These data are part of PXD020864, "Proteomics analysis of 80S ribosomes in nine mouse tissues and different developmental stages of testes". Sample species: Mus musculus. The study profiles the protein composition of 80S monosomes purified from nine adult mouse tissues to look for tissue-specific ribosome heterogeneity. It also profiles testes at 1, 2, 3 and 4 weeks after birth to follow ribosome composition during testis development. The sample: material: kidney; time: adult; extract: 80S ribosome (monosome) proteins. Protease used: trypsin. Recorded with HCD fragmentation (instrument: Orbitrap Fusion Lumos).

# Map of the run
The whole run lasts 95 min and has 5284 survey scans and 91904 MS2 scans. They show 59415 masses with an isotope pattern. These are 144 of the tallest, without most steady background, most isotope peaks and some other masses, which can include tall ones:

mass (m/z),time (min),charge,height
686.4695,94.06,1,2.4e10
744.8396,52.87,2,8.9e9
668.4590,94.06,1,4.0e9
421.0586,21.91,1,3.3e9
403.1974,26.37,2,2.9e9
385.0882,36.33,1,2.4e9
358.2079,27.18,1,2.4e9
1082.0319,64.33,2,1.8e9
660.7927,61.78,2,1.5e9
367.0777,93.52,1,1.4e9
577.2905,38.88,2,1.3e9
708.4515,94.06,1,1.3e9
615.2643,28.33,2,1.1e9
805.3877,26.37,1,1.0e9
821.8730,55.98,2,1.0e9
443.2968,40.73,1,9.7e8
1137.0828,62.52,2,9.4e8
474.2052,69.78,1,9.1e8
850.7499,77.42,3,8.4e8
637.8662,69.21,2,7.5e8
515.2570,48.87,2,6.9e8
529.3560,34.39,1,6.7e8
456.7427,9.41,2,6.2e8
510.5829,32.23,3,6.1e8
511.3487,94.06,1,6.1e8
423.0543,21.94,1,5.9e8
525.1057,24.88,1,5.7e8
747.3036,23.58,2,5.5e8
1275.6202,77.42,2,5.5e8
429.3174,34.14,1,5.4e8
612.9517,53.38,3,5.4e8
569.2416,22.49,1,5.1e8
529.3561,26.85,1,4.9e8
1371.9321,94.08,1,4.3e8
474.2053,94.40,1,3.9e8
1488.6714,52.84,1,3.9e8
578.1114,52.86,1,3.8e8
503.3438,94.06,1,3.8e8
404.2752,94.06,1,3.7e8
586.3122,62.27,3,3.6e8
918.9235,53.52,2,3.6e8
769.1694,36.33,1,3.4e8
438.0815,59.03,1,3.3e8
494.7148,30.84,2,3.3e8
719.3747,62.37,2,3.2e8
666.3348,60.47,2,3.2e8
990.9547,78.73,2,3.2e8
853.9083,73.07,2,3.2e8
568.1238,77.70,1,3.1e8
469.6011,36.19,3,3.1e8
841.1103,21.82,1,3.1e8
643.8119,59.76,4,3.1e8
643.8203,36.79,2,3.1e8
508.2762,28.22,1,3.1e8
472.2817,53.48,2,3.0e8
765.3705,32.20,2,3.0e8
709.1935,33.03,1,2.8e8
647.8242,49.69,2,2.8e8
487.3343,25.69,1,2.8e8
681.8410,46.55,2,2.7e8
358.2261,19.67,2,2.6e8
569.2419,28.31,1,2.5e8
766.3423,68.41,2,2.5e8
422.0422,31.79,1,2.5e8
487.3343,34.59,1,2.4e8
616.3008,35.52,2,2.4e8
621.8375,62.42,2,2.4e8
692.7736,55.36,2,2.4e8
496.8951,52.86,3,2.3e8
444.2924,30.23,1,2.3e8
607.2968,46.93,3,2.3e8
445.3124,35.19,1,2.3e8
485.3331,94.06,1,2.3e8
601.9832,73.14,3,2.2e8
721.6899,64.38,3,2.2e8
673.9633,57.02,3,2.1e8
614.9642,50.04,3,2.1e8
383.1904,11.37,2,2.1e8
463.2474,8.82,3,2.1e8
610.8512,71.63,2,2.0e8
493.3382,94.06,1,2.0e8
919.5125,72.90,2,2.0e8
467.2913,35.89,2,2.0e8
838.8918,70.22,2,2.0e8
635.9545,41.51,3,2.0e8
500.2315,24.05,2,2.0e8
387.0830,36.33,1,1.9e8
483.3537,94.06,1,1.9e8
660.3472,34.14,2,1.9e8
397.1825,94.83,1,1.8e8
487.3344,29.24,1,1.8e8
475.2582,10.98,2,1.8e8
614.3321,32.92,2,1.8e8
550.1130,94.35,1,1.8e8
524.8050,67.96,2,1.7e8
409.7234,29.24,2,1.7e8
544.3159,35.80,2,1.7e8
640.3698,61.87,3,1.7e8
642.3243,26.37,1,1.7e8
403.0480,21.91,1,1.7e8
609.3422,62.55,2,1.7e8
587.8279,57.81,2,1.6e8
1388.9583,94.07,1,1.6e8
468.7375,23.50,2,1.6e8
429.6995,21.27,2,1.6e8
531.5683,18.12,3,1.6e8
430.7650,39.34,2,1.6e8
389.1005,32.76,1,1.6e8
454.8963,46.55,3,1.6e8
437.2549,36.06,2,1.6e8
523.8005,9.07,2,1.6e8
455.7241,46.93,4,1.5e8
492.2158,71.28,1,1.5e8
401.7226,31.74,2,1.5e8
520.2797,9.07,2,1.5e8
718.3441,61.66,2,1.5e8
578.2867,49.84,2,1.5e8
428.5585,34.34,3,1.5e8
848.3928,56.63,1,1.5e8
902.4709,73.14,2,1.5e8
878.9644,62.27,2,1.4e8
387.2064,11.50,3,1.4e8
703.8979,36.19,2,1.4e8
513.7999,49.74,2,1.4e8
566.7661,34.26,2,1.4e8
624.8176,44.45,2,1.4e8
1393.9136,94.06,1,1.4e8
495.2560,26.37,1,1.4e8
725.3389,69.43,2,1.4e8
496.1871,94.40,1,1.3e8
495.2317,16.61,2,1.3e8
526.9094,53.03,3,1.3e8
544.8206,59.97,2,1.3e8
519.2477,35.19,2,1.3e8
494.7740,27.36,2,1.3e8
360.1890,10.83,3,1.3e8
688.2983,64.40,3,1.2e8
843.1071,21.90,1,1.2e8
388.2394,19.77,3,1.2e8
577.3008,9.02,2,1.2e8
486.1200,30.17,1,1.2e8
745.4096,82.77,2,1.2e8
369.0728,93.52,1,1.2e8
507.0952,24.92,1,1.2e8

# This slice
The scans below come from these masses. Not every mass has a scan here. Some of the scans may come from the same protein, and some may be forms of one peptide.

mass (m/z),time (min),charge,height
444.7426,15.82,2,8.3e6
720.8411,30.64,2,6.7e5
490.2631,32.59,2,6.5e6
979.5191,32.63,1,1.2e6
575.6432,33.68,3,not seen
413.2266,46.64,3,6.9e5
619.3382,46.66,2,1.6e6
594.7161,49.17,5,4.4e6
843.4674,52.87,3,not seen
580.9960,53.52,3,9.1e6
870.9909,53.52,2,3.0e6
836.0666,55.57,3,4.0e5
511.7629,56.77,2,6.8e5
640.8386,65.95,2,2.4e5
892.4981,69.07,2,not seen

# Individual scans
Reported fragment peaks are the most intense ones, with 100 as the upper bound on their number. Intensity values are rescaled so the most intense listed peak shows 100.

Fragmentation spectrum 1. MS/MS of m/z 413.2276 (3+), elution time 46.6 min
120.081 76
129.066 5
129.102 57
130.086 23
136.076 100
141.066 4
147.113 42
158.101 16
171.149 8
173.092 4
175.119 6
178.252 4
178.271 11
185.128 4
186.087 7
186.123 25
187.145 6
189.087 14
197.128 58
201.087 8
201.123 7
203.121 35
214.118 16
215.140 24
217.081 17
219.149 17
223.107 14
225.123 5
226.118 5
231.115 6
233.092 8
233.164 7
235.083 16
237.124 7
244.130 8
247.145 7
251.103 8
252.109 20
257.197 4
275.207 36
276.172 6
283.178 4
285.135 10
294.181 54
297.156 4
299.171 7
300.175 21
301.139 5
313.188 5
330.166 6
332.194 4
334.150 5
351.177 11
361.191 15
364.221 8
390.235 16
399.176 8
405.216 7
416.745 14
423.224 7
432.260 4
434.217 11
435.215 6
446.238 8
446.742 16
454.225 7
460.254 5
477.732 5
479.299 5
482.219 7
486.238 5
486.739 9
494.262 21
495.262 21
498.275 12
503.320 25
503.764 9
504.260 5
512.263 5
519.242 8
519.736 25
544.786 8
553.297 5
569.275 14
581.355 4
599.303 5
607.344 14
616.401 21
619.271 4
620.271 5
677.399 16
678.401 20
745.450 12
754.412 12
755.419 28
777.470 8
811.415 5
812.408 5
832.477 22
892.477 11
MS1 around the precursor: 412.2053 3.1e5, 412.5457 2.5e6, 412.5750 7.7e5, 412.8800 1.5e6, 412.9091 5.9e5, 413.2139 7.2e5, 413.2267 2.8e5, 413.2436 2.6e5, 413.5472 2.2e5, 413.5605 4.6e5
Ranking:
1. ELYSEILDKK (almost certain, 99%)
Source protein: Large ribosomal subunit protein bL28m (Mrpl28, Q9D1B9)
Marked peaks:
| m/z | ion |
|---|---|
| 129.102 | y1-H2O |
| 130.086 | y1-NH3 |
| 136.076 | Y immonium |
| 147.113 | y1 |
| 215.140 | a2 |
| 225.123 | b2-H2O |
| 257.197 | y2-H2O |
| 275.207 | y2 |
| 330.166 | int(SEI) |
| 364.221 | y6-H2O^2 |
| 390.235 | y3 |
| 416.745 | y7^2 |
| 498.275 | y8^2 |
| 503.320 | y4 |
| 616.401 | y5 |
| 745.450 | y6 |
| 832.477 | y7 |
Probable second peptide in the scan: MVNHFIAEFK, charge 3, m/z 412.54; its peaks: b2 231.115, y2 294.181, y3 423.224, b4 482.219, y4 494.262, y5 607.344, y6 754.412

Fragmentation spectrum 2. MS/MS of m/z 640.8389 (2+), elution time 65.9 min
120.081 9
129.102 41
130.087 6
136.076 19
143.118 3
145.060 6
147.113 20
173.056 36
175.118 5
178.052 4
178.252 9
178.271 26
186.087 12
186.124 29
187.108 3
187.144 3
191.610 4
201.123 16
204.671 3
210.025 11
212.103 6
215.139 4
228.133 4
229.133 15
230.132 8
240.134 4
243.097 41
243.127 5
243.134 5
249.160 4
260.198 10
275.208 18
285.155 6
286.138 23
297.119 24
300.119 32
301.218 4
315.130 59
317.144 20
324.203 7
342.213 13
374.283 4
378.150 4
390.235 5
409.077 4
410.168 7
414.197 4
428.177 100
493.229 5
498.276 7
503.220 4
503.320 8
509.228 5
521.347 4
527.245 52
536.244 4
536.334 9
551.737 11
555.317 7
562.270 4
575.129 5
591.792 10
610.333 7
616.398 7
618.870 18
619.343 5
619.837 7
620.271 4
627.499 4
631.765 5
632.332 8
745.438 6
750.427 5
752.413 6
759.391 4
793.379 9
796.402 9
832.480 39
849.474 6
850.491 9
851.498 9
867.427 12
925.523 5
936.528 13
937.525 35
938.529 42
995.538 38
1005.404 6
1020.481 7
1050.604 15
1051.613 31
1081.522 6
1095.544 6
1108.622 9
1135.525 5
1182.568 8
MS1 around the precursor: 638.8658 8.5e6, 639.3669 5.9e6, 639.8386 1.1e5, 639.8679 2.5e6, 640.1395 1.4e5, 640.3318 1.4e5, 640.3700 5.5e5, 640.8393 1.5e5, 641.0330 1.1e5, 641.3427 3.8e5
Against scan 1, this peptide measures about 43.00 Da heavier. Shared peaks include that scan's y1, y2, y3, y4, y5, y6, y7 and y8^2.
Ranking:
1. (carb)-ELYSEILDKK (highly likely, 90%)
Source protein: Large ribosomal subunit protein bL28m (Mrpl28, Q9D1B9)
Marked peaks:
| m/z | ion |
|---|---|
| 129.102 | y1-H2O |
| 130.087 | y1-NH3 |
| 136.076 | Y immonium |
| 145.060 | a1 |
| 147.113 | y1 |
| 173.056 | b1 |
| 275.208 | y2 |
| 286.138 | b2 |
| 390.235 | y3 |
| 493.229 | int(LYSE) |
| 498.276 | y8^2 |
| 503.320 | y4 |
| 536.244 | b4 |
| 616.398 | y5 |
| 632.332 | parent-NH3^2 |
| 745.438 | y6 |
| 832.480 | y7 |
| 995.538 | y8 |
| 1108.622 | y9 |

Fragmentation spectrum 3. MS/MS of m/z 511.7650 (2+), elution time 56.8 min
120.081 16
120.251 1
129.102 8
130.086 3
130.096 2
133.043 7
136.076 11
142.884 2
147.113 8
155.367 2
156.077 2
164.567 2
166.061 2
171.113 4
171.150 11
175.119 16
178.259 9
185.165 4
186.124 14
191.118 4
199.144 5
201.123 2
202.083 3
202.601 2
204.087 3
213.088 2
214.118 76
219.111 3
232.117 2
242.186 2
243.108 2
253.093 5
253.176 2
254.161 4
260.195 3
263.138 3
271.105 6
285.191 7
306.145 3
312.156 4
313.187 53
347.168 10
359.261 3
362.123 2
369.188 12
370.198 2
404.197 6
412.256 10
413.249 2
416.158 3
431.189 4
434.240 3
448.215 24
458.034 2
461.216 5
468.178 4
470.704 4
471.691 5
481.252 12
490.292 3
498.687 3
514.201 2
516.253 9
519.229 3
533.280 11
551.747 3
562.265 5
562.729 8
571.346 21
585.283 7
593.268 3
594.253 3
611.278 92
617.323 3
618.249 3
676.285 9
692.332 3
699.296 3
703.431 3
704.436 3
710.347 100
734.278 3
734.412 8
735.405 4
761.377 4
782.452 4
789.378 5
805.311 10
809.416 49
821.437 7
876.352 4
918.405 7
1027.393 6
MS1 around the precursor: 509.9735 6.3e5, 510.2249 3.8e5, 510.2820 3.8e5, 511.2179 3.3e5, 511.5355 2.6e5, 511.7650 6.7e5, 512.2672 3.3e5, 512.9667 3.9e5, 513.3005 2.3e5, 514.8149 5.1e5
Ranking:
1. (carb)-GIVVYTGDR (highly likely, 85%)
2. other (less likely, 15%)
Source protein: Sodium/potassium-transporting ATPase subunit alpha-1 (Atp1a1, Q8VDN2)
Marked peaks:
| m/z | ion |
|---|---|
| 136.076 | Y immonium |
| 171.150 | int(VV-CO) |
| 175.119 | y1 |
| 186.124 | a2 |
| 199.144 | int(VV) |
| 214.118 | b2 |
| 263.138 | int(VY) |
| 285.191 | a3 |
| 306.145 | y5^2 |
| 313.187 | b3 |
| 347.168 | y3 |
| 412.256 | b4 |
| 431.189 | y4-NH3 |
| 448.215 | y4 |
| 593.268 | y5-H2O |
| 594.253 | y5-NH3 |
| 611.278 | y5 |
| 692.332 | y6-H2O |
| 710.347 | y6 |
| 809.416 | y7 |

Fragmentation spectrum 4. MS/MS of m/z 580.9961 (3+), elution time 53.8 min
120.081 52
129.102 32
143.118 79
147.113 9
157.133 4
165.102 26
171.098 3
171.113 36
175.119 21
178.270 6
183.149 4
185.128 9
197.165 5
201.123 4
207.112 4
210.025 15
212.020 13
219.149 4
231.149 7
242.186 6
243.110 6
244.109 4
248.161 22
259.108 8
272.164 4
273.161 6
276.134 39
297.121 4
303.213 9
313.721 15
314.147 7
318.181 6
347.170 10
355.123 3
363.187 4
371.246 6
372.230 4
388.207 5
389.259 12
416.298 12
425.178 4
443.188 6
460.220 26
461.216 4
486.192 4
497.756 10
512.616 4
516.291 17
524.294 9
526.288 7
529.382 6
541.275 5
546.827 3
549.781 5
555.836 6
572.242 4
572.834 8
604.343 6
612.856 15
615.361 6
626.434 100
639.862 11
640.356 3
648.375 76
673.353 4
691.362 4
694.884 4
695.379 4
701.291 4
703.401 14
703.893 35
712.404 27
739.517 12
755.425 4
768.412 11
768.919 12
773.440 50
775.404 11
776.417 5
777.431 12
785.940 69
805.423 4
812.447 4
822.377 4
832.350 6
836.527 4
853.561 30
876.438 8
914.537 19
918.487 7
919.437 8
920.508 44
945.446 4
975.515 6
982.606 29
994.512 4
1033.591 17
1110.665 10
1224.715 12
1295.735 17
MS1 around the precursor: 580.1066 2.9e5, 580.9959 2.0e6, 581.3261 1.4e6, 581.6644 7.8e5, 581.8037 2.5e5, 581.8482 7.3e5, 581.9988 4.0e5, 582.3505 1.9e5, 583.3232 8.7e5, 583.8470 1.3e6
Ranking:
1. AVFQANQENLPILKR (almost certain, 99%)
Source protein: Sodium/potassium-transporting ATPase subunit alpha-1 (Atp1a1, Q8VDN2)
Marked peaks:
| m/z | ion |
|---|---|
| 120.081 | F immonium |
| 143.118 | a2 |
| 171.113 | b2 |
| 175.119 | y1 |
| 243.110 | int(NQ) |
| 276.134 | int(FQ) |
| 303.213 | y2 |
| 313.721 | y5^2 |
| 314.147 | int(QAN) |
| 318.181 | b3 |
| 347.170 | int(FQA) |
| 416.298 | y3 |
| 443.188 | int(ANQE) |
| 461.216 | int(FQAN) |
| 486.192 | int(NQEN) |
| 524.294 | y13^3 |
| 529.382 | y4 |
| 546.827 | y9-H2O^2 |
| 555.836 | y9^2 |
| 604.343 | y10-NH3^2 |
| 612.856 | y10^2 |
| 626.434 | y5 |
| 639.862 | y11-NH3^2 |
| 648.375 | y11^2 |
| 703.401 | y12-H2O^2 |
| 703.893 | y12-NH3^2 |
| 712.404 | y12^2 |
| 739.517 | y6 |
| 777.431 | y13-NH3^2 |
| 785.940 | y13^2 |
| 836.527 | y7-NH3 |
| 853.561 | y7 |
| 982.606 | y8 |
| 1110.665 | y9 |
| 1224.715 | y10 |
| 1295.735 | y11 |
Probable second peptide in the scan: KLFPSLLDTK, charge 2, m/z 581.35; its peaks: y1 147.113, b2 242.186, y2 248.161, y3 363.187, y7 773.440, b8 914.537, y8 920.508, y9 1033.591

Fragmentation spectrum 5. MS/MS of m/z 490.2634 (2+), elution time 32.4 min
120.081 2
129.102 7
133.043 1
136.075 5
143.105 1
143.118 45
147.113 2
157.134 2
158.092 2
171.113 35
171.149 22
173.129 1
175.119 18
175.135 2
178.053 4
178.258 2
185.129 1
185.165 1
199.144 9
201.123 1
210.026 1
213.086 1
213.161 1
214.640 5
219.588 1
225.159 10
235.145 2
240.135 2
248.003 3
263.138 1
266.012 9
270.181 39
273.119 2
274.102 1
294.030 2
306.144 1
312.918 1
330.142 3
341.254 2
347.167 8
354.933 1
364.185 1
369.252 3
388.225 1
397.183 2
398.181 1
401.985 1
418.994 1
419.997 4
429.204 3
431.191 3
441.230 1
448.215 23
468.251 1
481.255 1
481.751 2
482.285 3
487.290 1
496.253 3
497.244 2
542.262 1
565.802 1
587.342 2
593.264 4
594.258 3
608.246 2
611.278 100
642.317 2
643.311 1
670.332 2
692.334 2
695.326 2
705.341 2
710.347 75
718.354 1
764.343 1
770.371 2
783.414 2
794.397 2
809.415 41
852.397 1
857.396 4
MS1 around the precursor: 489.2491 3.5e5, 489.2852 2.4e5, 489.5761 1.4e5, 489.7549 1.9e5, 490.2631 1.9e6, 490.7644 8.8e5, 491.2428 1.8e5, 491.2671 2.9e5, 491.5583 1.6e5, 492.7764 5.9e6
Relative to scan 3, this peptide measures about 43.00 Da lighter. Shared peaks include that scan's y1, y3, y4, y5, y5^2, y6 and y7. Moved by the same mass: that scan's b2 to 171.113, b3 to 270.181, b4 to 369.252.
Ranking:
1. GIVVYTGDR (almost certain, 99%)
Source protein: Sodium/potassium-transporting ATPase subunit alpha-1 (Atp1a1, Q8VDN2)
Marked peaks:
| m/z | ion |
|---|---|
| 136.075 | Y immonium |
| 143.118 | a2 |
| 158.092 | y1-NH3 |
| 171.113 | b2 |
| 171.149 | int(VV-CO) |
| 175.119 | y1 |
| 185.165 | int(IV-CO) |
| 199.144 | int(VV) |
| 213.161 | int(IV) |
| 235.145 | int(VY-CO) |
| 263.138 | int(VY) |
| 270.181 | b3 |
| 273.119 | y2-NH3 |
| 274.102 | int(TGD) |
| 306.144 | y5^2 |
| 330.142 | y3-NH3 |
| 341.254 | a4 |
| 347.167 | y3 |
| 364.185 | int(VYT) |
| 369.252 | b4 |
| 431.191 | y4-NH3 |
| 448.215 | y4 |
| 481.255 | parent-H2O^2 |
| 481.751 | parent-NH3^2 |
| 593.264 | y5-H2O |
| 594.258 | y5-NH3 |
| 611.278 | y5 |
| 692.334 | y6-H2O |
| 710.347 | y6 |
| 809.415 | y7 |

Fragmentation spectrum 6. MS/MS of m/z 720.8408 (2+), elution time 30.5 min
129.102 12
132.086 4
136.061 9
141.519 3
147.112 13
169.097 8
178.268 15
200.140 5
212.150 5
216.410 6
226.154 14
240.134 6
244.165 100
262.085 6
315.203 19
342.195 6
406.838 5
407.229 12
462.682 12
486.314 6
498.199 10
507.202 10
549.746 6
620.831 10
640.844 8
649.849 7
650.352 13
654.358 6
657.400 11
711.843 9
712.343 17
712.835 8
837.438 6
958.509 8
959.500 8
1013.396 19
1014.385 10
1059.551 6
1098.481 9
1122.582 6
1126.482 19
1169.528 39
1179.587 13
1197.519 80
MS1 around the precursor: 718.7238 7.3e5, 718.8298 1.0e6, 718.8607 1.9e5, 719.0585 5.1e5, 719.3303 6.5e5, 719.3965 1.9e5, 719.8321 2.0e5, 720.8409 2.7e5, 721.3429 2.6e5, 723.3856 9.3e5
Ranking:
1. C(cam)TGGEVGATSALAPK plus a sodium ion in place of a proton (+21.982 Da), site not determined (about even, 40%)
2. other (about even, 60%)
Source protein: Large ribosomal subunit protein uL11 (Rpl12, P35979), if the peptide is right
Marked peaks:
| m/z | ion |
|---|---|
| 129.102 | y1-H2O |
| 147.112 | y1 |
| 169.097 | int(AP) |
| 226.154 | y2-H2O |
| 244.165 | y2 |
| 262.085 | b2 |
| 315.203 | y3 |
| 711.843 | parent-H2O^2 |
| 1013.396 | b11 |
| 1098.481 | a12 |
| 1122.582 | y12 |
| 1126.482 | b12 |
| 1169.528 | a13 |
| 1179.587 | y13 |
| 1197.519 | b13 |

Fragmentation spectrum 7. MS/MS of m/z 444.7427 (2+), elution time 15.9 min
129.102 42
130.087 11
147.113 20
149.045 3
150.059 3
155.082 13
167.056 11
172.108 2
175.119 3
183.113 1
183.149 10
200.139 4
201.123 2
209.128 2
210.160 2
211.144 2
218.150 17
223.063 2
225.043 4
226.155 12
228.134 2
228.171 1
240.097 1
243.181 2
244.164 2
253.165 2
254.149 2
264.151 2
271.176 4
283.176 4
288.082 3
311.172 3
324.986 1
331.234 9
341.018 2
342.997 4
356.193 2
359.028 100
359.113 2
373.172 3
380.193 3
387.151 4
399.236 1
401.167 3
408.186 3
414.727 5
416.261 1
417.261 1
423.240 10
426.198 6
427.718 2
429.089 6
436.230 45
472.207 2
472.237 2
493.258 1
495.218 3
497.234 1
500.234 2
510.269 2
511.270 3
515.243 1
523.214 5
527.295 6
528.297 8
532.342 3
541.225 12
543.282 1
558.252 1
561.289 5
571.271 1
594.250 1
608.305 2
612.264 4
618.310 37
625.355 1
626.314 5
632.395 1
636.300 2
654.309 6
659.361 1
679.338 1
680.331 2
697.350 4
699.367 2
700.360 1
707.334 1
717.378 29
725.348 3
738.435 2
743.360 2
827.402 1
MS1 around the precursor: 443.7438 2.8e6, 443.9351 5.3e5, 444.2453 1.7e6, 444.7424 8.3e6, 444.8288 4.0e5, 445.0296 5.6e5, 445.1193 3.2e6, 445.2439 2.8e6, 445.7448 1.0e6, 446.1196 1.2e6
Ranking:
1. (carb)-KVGDDIAK (highly likely, 90%)
Source protein: Large ribosomal subunit protein uL11 (Rpl12, P35979)
Marked peaks:
| m/z | ion |
|---|---|
| 129.102 | y1-H2O |
| 130.087 | y1-NH3 |
| 147.113 | y1 |
| 172.108 | b1 |
| 200.139 | y2-H2O |
| 201.123 | y2-NH3 |
| 218.150 | y2 |
| 243.181 | a2 |
| 253.165 | b2-H2O |
| 254.149 | b2-NH3 |
| 271.176 | b2 |
| 288.082 | int(GDD) |
| 311.172 | b3-NH3 |
| 331.234 | y3 |
| 387.151 | int(VGDD) |
| 401.167 | int(GDDI) |
| 426.198 | b4-NH3 |
| 436.230 | parent-NH3^2 |
| 541.225 | b5-NH3 |
| 543.282 | y5-H2O |
| 558.252 | b5 |
| 561.289 | y5 |
| 618.310 | y6 |
| 654.309 | b6-NH3 |
| 699.367 | y7-H2O |
| 717.378 | y7 |
| 725.348 | b7-NH3 |

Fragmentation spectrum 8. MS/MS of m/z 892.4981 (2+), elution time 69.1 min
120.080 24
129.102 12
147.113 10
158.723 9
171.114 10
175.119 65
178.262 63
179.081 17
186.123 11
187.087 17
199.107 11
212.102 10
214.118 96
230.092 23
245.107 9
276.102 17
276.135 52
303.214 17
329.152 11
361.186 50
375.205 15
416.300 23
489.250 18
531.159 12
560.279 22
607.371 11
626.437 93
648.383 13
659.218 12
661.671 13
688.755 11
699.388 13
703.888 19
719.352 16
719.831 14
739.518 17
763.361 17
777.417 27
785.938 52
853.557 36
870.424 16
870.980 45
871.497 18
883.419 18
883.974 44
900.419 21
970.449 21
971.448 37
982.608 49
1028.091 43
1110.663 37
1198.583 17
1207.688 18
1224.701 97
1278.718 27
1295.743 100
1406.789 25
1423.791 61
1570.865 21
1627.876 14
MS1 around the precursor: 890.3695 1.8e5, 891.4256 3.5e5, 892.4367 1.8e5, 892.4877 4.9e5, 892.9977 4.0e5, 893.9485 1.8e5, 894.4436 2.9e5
Against scan 4, this peptide measures about 43.02 Da heavier. Recurring here: scan 4's y6, y7, y8, y9, y10, y11, y11^2 and y13^2.
Ranking:
1. (carb)-AVFQANQENLPILKR (highly likely, 90%)
Source protein: Sodium/potassium-transporting ATPase subunit alpha-1 (Atp1a1, Q8VDN2)
Marked peaks:
| m/z | ion |
|---|---|
| 120.080 | F immonium |
| 175.119 | y1 |
| 186.123 | a2 |
| 214.118 | b2 |
| 276.135 | int(FQ) |
| 303.214 | y2 |
| 361.186 | b3 |
| 375.205 | int(VFQ) |
| 416.300 | y3 |
| 489.250 | b4 |
| 560.279 | b5 |
| 626.437 | y5 |
| 648.383 | y11^2 |
| 703.888 | y12-NH3^2 |
| 739.518 | y6 |
| 777.417 | y13-NH3^2 |
| 785.938 | y13^2 |
| 853.557 | y7 |
| 883.974 | parent-NH3^2 |
| 982.608 | y8 |
| 1110.663 | y9 |
| 1207.688 | y10-NH3 |
| 1224.701 | y10 |
| 1278.718 | y11-NH3 |
| 1295.743 | y11 |
| 1406.789 | y12-NH3 |
| 1423.791 | y12 |
| 1570.865 | y13 |

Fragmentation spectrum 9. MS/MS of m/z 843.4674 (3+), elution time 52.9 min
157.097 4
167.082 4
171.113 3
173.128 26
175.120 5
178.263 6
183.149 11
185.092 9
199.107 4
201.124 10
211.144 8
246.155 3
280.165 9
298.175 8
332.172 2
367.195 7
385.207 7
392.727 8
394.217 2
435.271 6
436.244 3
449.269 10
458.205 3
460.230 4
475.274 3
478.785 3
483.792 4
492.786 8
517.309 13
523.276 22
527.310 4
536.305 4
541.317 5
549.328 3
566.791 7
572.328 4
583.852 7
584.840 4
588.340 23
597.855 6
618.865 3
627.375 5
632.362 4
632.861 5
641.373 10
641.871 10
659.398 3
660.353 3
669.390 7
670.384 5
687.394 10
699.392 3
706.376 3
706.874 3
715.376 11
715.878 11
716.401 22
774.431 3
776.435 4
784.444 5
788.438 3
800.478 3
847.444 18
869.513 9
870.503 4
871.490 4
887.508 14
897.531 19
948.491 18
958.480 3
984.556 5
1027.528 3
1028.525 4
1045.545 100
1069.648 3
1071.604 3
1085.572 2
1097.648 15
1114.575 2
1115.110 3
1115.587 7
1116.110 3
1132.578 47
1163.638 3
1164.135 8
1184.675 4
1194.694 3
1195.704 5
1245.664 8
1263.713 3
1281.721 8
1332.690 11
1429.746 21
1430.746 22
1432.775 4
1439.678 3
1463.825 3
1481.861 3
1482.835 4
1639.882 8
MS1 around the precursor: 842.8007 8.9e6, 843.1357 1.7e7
Ranking: no confident match

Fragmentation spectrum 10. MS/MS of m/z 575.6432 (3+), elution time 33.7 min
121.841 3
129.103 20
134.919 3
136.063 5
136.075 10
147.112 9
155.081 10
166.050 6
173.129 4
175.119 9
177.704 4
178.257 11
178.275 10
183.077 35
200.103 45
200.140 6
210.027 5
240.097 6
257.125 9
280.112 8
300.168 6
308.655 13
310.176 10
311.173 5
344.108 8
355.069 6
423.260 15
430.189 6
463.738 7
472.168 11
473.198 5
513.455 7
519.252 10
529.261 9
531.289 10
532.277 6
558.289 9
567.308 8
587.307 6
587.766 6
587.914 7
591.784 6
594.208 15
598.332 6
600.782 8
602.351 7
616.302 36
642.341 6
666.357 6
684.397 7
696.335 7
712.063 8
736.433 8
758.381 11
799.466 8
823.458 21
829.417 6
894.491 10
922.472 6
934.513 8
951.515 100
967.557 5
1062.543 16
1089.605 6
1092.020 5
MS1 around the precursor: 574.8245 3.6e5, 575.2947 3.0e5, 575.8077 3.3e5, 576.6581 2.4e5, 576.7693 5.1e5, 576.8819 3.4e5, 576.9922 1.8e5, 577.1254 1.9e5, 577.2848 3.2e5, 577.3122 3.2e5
Ranking:
1. VIKTDELPAAAPADSAR (highly likely, 90%)
Source protein: Clustered mitochondria protein homolog (Cluh, A0A0R4J140)
Marked peaks:
| m/z | ion |
|---|---|
| 175.119 | y1 |
| 308.655 | y6^2 |
| 463.738 | y10^2 |
| 519.252 | y5 |
| 616.302 | y6 |
| 758.381 | y8 |
| 799.466 | b7 |
| 829.417 | y9 |
| 967.557 | b9 |
Probable second peptide in the scan: AQGASDVVLYK, charge 2, m/z 575.81; its peaks: y1 147.112, b2 200.103, b3 257.125, y2 310.176, y3 423.260, y7 823.458, y8 894.491, y9 951.515

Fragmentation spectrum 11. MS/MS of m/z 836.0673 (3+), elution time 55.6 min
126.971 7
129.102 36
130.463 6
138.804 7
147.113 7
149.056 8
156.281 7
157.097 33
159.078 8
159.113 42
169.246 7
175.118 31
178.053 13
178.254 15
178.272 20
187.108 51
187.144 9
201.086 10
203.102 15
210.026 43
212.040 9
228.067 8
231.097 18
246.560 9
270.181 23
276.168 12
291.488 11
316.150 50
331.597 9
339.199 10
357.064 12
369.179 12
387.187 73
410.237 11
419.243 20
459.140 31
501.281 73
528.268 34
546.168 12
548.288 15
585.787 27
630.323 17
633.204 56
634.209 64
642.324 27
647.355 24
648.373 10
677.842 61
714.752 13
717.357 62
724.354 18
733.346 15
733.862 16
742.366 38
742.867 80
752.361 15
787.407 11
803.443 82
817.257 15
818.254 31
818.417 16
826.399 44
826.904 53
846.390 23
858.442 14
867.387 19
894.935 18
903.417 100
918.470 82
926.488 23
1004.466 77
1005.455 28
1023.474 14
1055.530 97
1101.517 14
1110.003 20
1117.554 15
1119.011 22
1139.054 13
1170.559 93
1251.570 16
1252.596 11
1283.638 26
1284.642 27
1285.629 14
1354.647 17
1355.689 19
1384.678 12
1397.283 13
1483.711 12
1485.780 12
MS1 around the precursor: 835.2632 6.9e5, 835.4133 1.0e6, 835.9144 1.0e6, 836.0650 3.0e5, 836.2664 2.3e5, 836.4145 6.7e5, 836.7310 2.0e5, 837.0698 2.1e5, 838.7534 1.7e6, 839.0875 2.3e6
Ranking:
1. (carb)-IISANGC(cam)KVDNSSLTGESEPQTR (highly likely, 90%)
Source protein: Sodium/potassium-transporting ATPase subunit alpha-1 (Atp1a1, Q8VDN2)
Marked peaks:
| m/z | ion |
|---|---|
| 129.102 | a1 |
| 157.097 | b1 |
| 175.118 | y1 |
| 270.181 | b2 |
| 276.168 | y2 |
| 339.199 | b3-H2O |
| 410.237 | b4-H2O |
| 501.281 | y4 |
| 630.323 | y5 |
| 717.357 | y6 |
| 742.867 | b14-H2O^2 |
| 846.390 | y7 |
| 903.417 | y8 |
| 1004.466 | y9 |
| 1101.517 | b10 |
| 1110.003 | y21-H2O^2 |
| 1117.554 | y10 |
| 1119.011 | y21^2 |

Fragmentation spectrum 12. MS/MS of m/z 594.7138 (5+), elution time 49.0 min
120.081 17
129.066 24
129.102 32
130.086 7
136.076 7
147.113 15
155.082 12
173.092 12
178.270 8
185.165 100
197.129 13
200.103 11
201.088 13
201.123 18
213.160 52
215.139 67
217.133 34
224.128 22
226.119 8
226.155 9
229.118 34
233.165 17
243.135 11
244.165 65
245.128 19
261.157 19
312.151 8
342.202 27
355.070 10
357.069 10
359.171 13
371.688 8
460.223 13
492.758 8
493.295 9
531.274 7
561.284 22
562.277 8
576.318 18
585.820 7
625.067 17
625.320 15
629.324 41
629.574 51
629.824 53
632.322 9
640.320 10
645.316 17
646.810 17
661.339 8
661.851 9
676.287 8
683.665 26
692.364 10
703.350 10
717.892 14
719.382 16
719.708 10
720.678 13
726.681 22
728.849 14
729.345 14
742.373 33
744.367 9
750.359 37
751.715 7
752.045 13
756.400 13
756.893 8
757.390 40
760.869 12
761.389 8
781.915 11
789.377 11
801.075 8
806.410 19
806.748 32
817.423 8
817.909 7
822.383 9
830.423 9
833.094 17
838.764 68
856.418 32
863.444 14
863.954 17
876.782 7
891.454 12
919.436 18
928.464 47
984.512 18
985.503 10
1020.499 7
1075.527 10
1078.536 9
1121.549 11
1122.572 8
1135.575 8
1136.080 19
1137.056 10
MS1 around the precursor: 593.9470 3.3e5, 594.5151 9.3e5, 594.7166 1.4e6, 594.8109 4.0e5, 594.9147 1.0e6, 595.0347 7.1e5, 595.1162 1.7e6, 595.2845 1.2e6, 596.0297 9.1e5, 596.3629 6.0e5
Ranking:
1. IVEIPFN(deam)STNKYQLSIHKNPNASEPK (less likely, 35%)
2. IVEIPFNSTNKYQLSIHKNPNASEPK selected as M+1 (less likely, 30%)
3. IVEIPFNSTN(deam)KYQLSIHKNPNASEPK (less likely, 25%)
Source protein: Sodium/potassium-transporting ATPase subunit alpha-1 (Atp1a1, Q8VDN2)
Marked peaks for the leading candidate:
| m/z | ion |
|---|---|
| 120.081 | F immonium |
| 129.102 | y1-H2O |
| 130.086 | y1-NH3 |
| 136.076 | Y immonium |
| 147.113 | y1 |
| 185.165 | a2 |
| 213.160 | b2 |
| 226.155 | y2-H2O |
| 244.165 | y2 |
| 342.202 | b3 |
| 371.688 | y7^2 |
| 492.758 | y9^2 |
| 531.274 | y5 |
| 561.284 | y10^2 |
| 645.316 | y6 |
| 661.339 | y12^2 |
| 717.892 | y13^2 |
| 719.382 | y19^3 |
| 742.373 | y7 |
| 781.915 | y14^2 |
| 806.748 | y21^3 |
| 856.418 | y8 |
| 863.444 | y15^2 |
| 863.954 | y15^2 13C |
| 876.782 | y23^3 |
| 984.512 | y9 |
| 985.503 | b9-NH3 |
| 1121.549 | y10 |
| 1136.080 | y20^2 |

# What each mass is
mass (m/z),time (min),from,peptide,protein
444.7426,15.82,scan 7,(carb)-KVGDDIAK,Rpl12
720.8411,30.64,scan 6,C(cam)TGGEVGATSALAPK with a sodium ion in place of a proton (+21.982 Da) (unlocalised) (only a guess),"Rpl12, if the peptide is right"
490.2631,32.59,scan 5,GIVVYTGDR,Atp1a1
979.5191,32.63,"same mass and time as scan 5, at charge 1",GIVVYTGDR,Atp1a1
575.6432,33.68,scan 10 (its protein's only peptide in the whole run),VIKTDELPAAAPADSAR,Cluh (rests on one peptide)
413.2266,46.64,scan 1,ELYSEILDKK,Mrpl28
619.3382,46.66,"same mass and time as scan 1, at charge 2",ELYSEILDKK,Mrpl28
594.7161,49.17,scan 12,IVEIPFN(deam)STNKYQLSIHKNPNASEPK (modification uncertain),Atp1a1
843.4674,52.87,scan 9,unassigned,-
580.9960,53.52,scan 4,AVFQANQENLPILKR,Atp1a1
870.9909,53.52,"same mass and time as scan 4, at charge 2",AVFQANQENLPILKR,Atp1a1
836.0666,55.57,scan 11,(carb)-IISANGC(cam)KVDNSSLTGESEPQTR,Atp1a1
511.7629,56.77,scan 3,(carb)-GIVVYTGDR,Atp1a1
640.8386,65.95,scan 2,(carb)-ELYSEILDKK,Mrpl28
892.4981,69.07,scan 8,(carb)-AVFQANQENLPILKR,Atp1a1

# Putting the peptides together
- Scans 3, 4, 5, 8, 11 and 12: 4 peptides of Sodium/potassium-transporting ATPase subunit alpha-1 (Atp1a1, Q8VDN2). These scans cover residues 205-227, 256-264, 431-445 and 477-502 of its 1023 residues.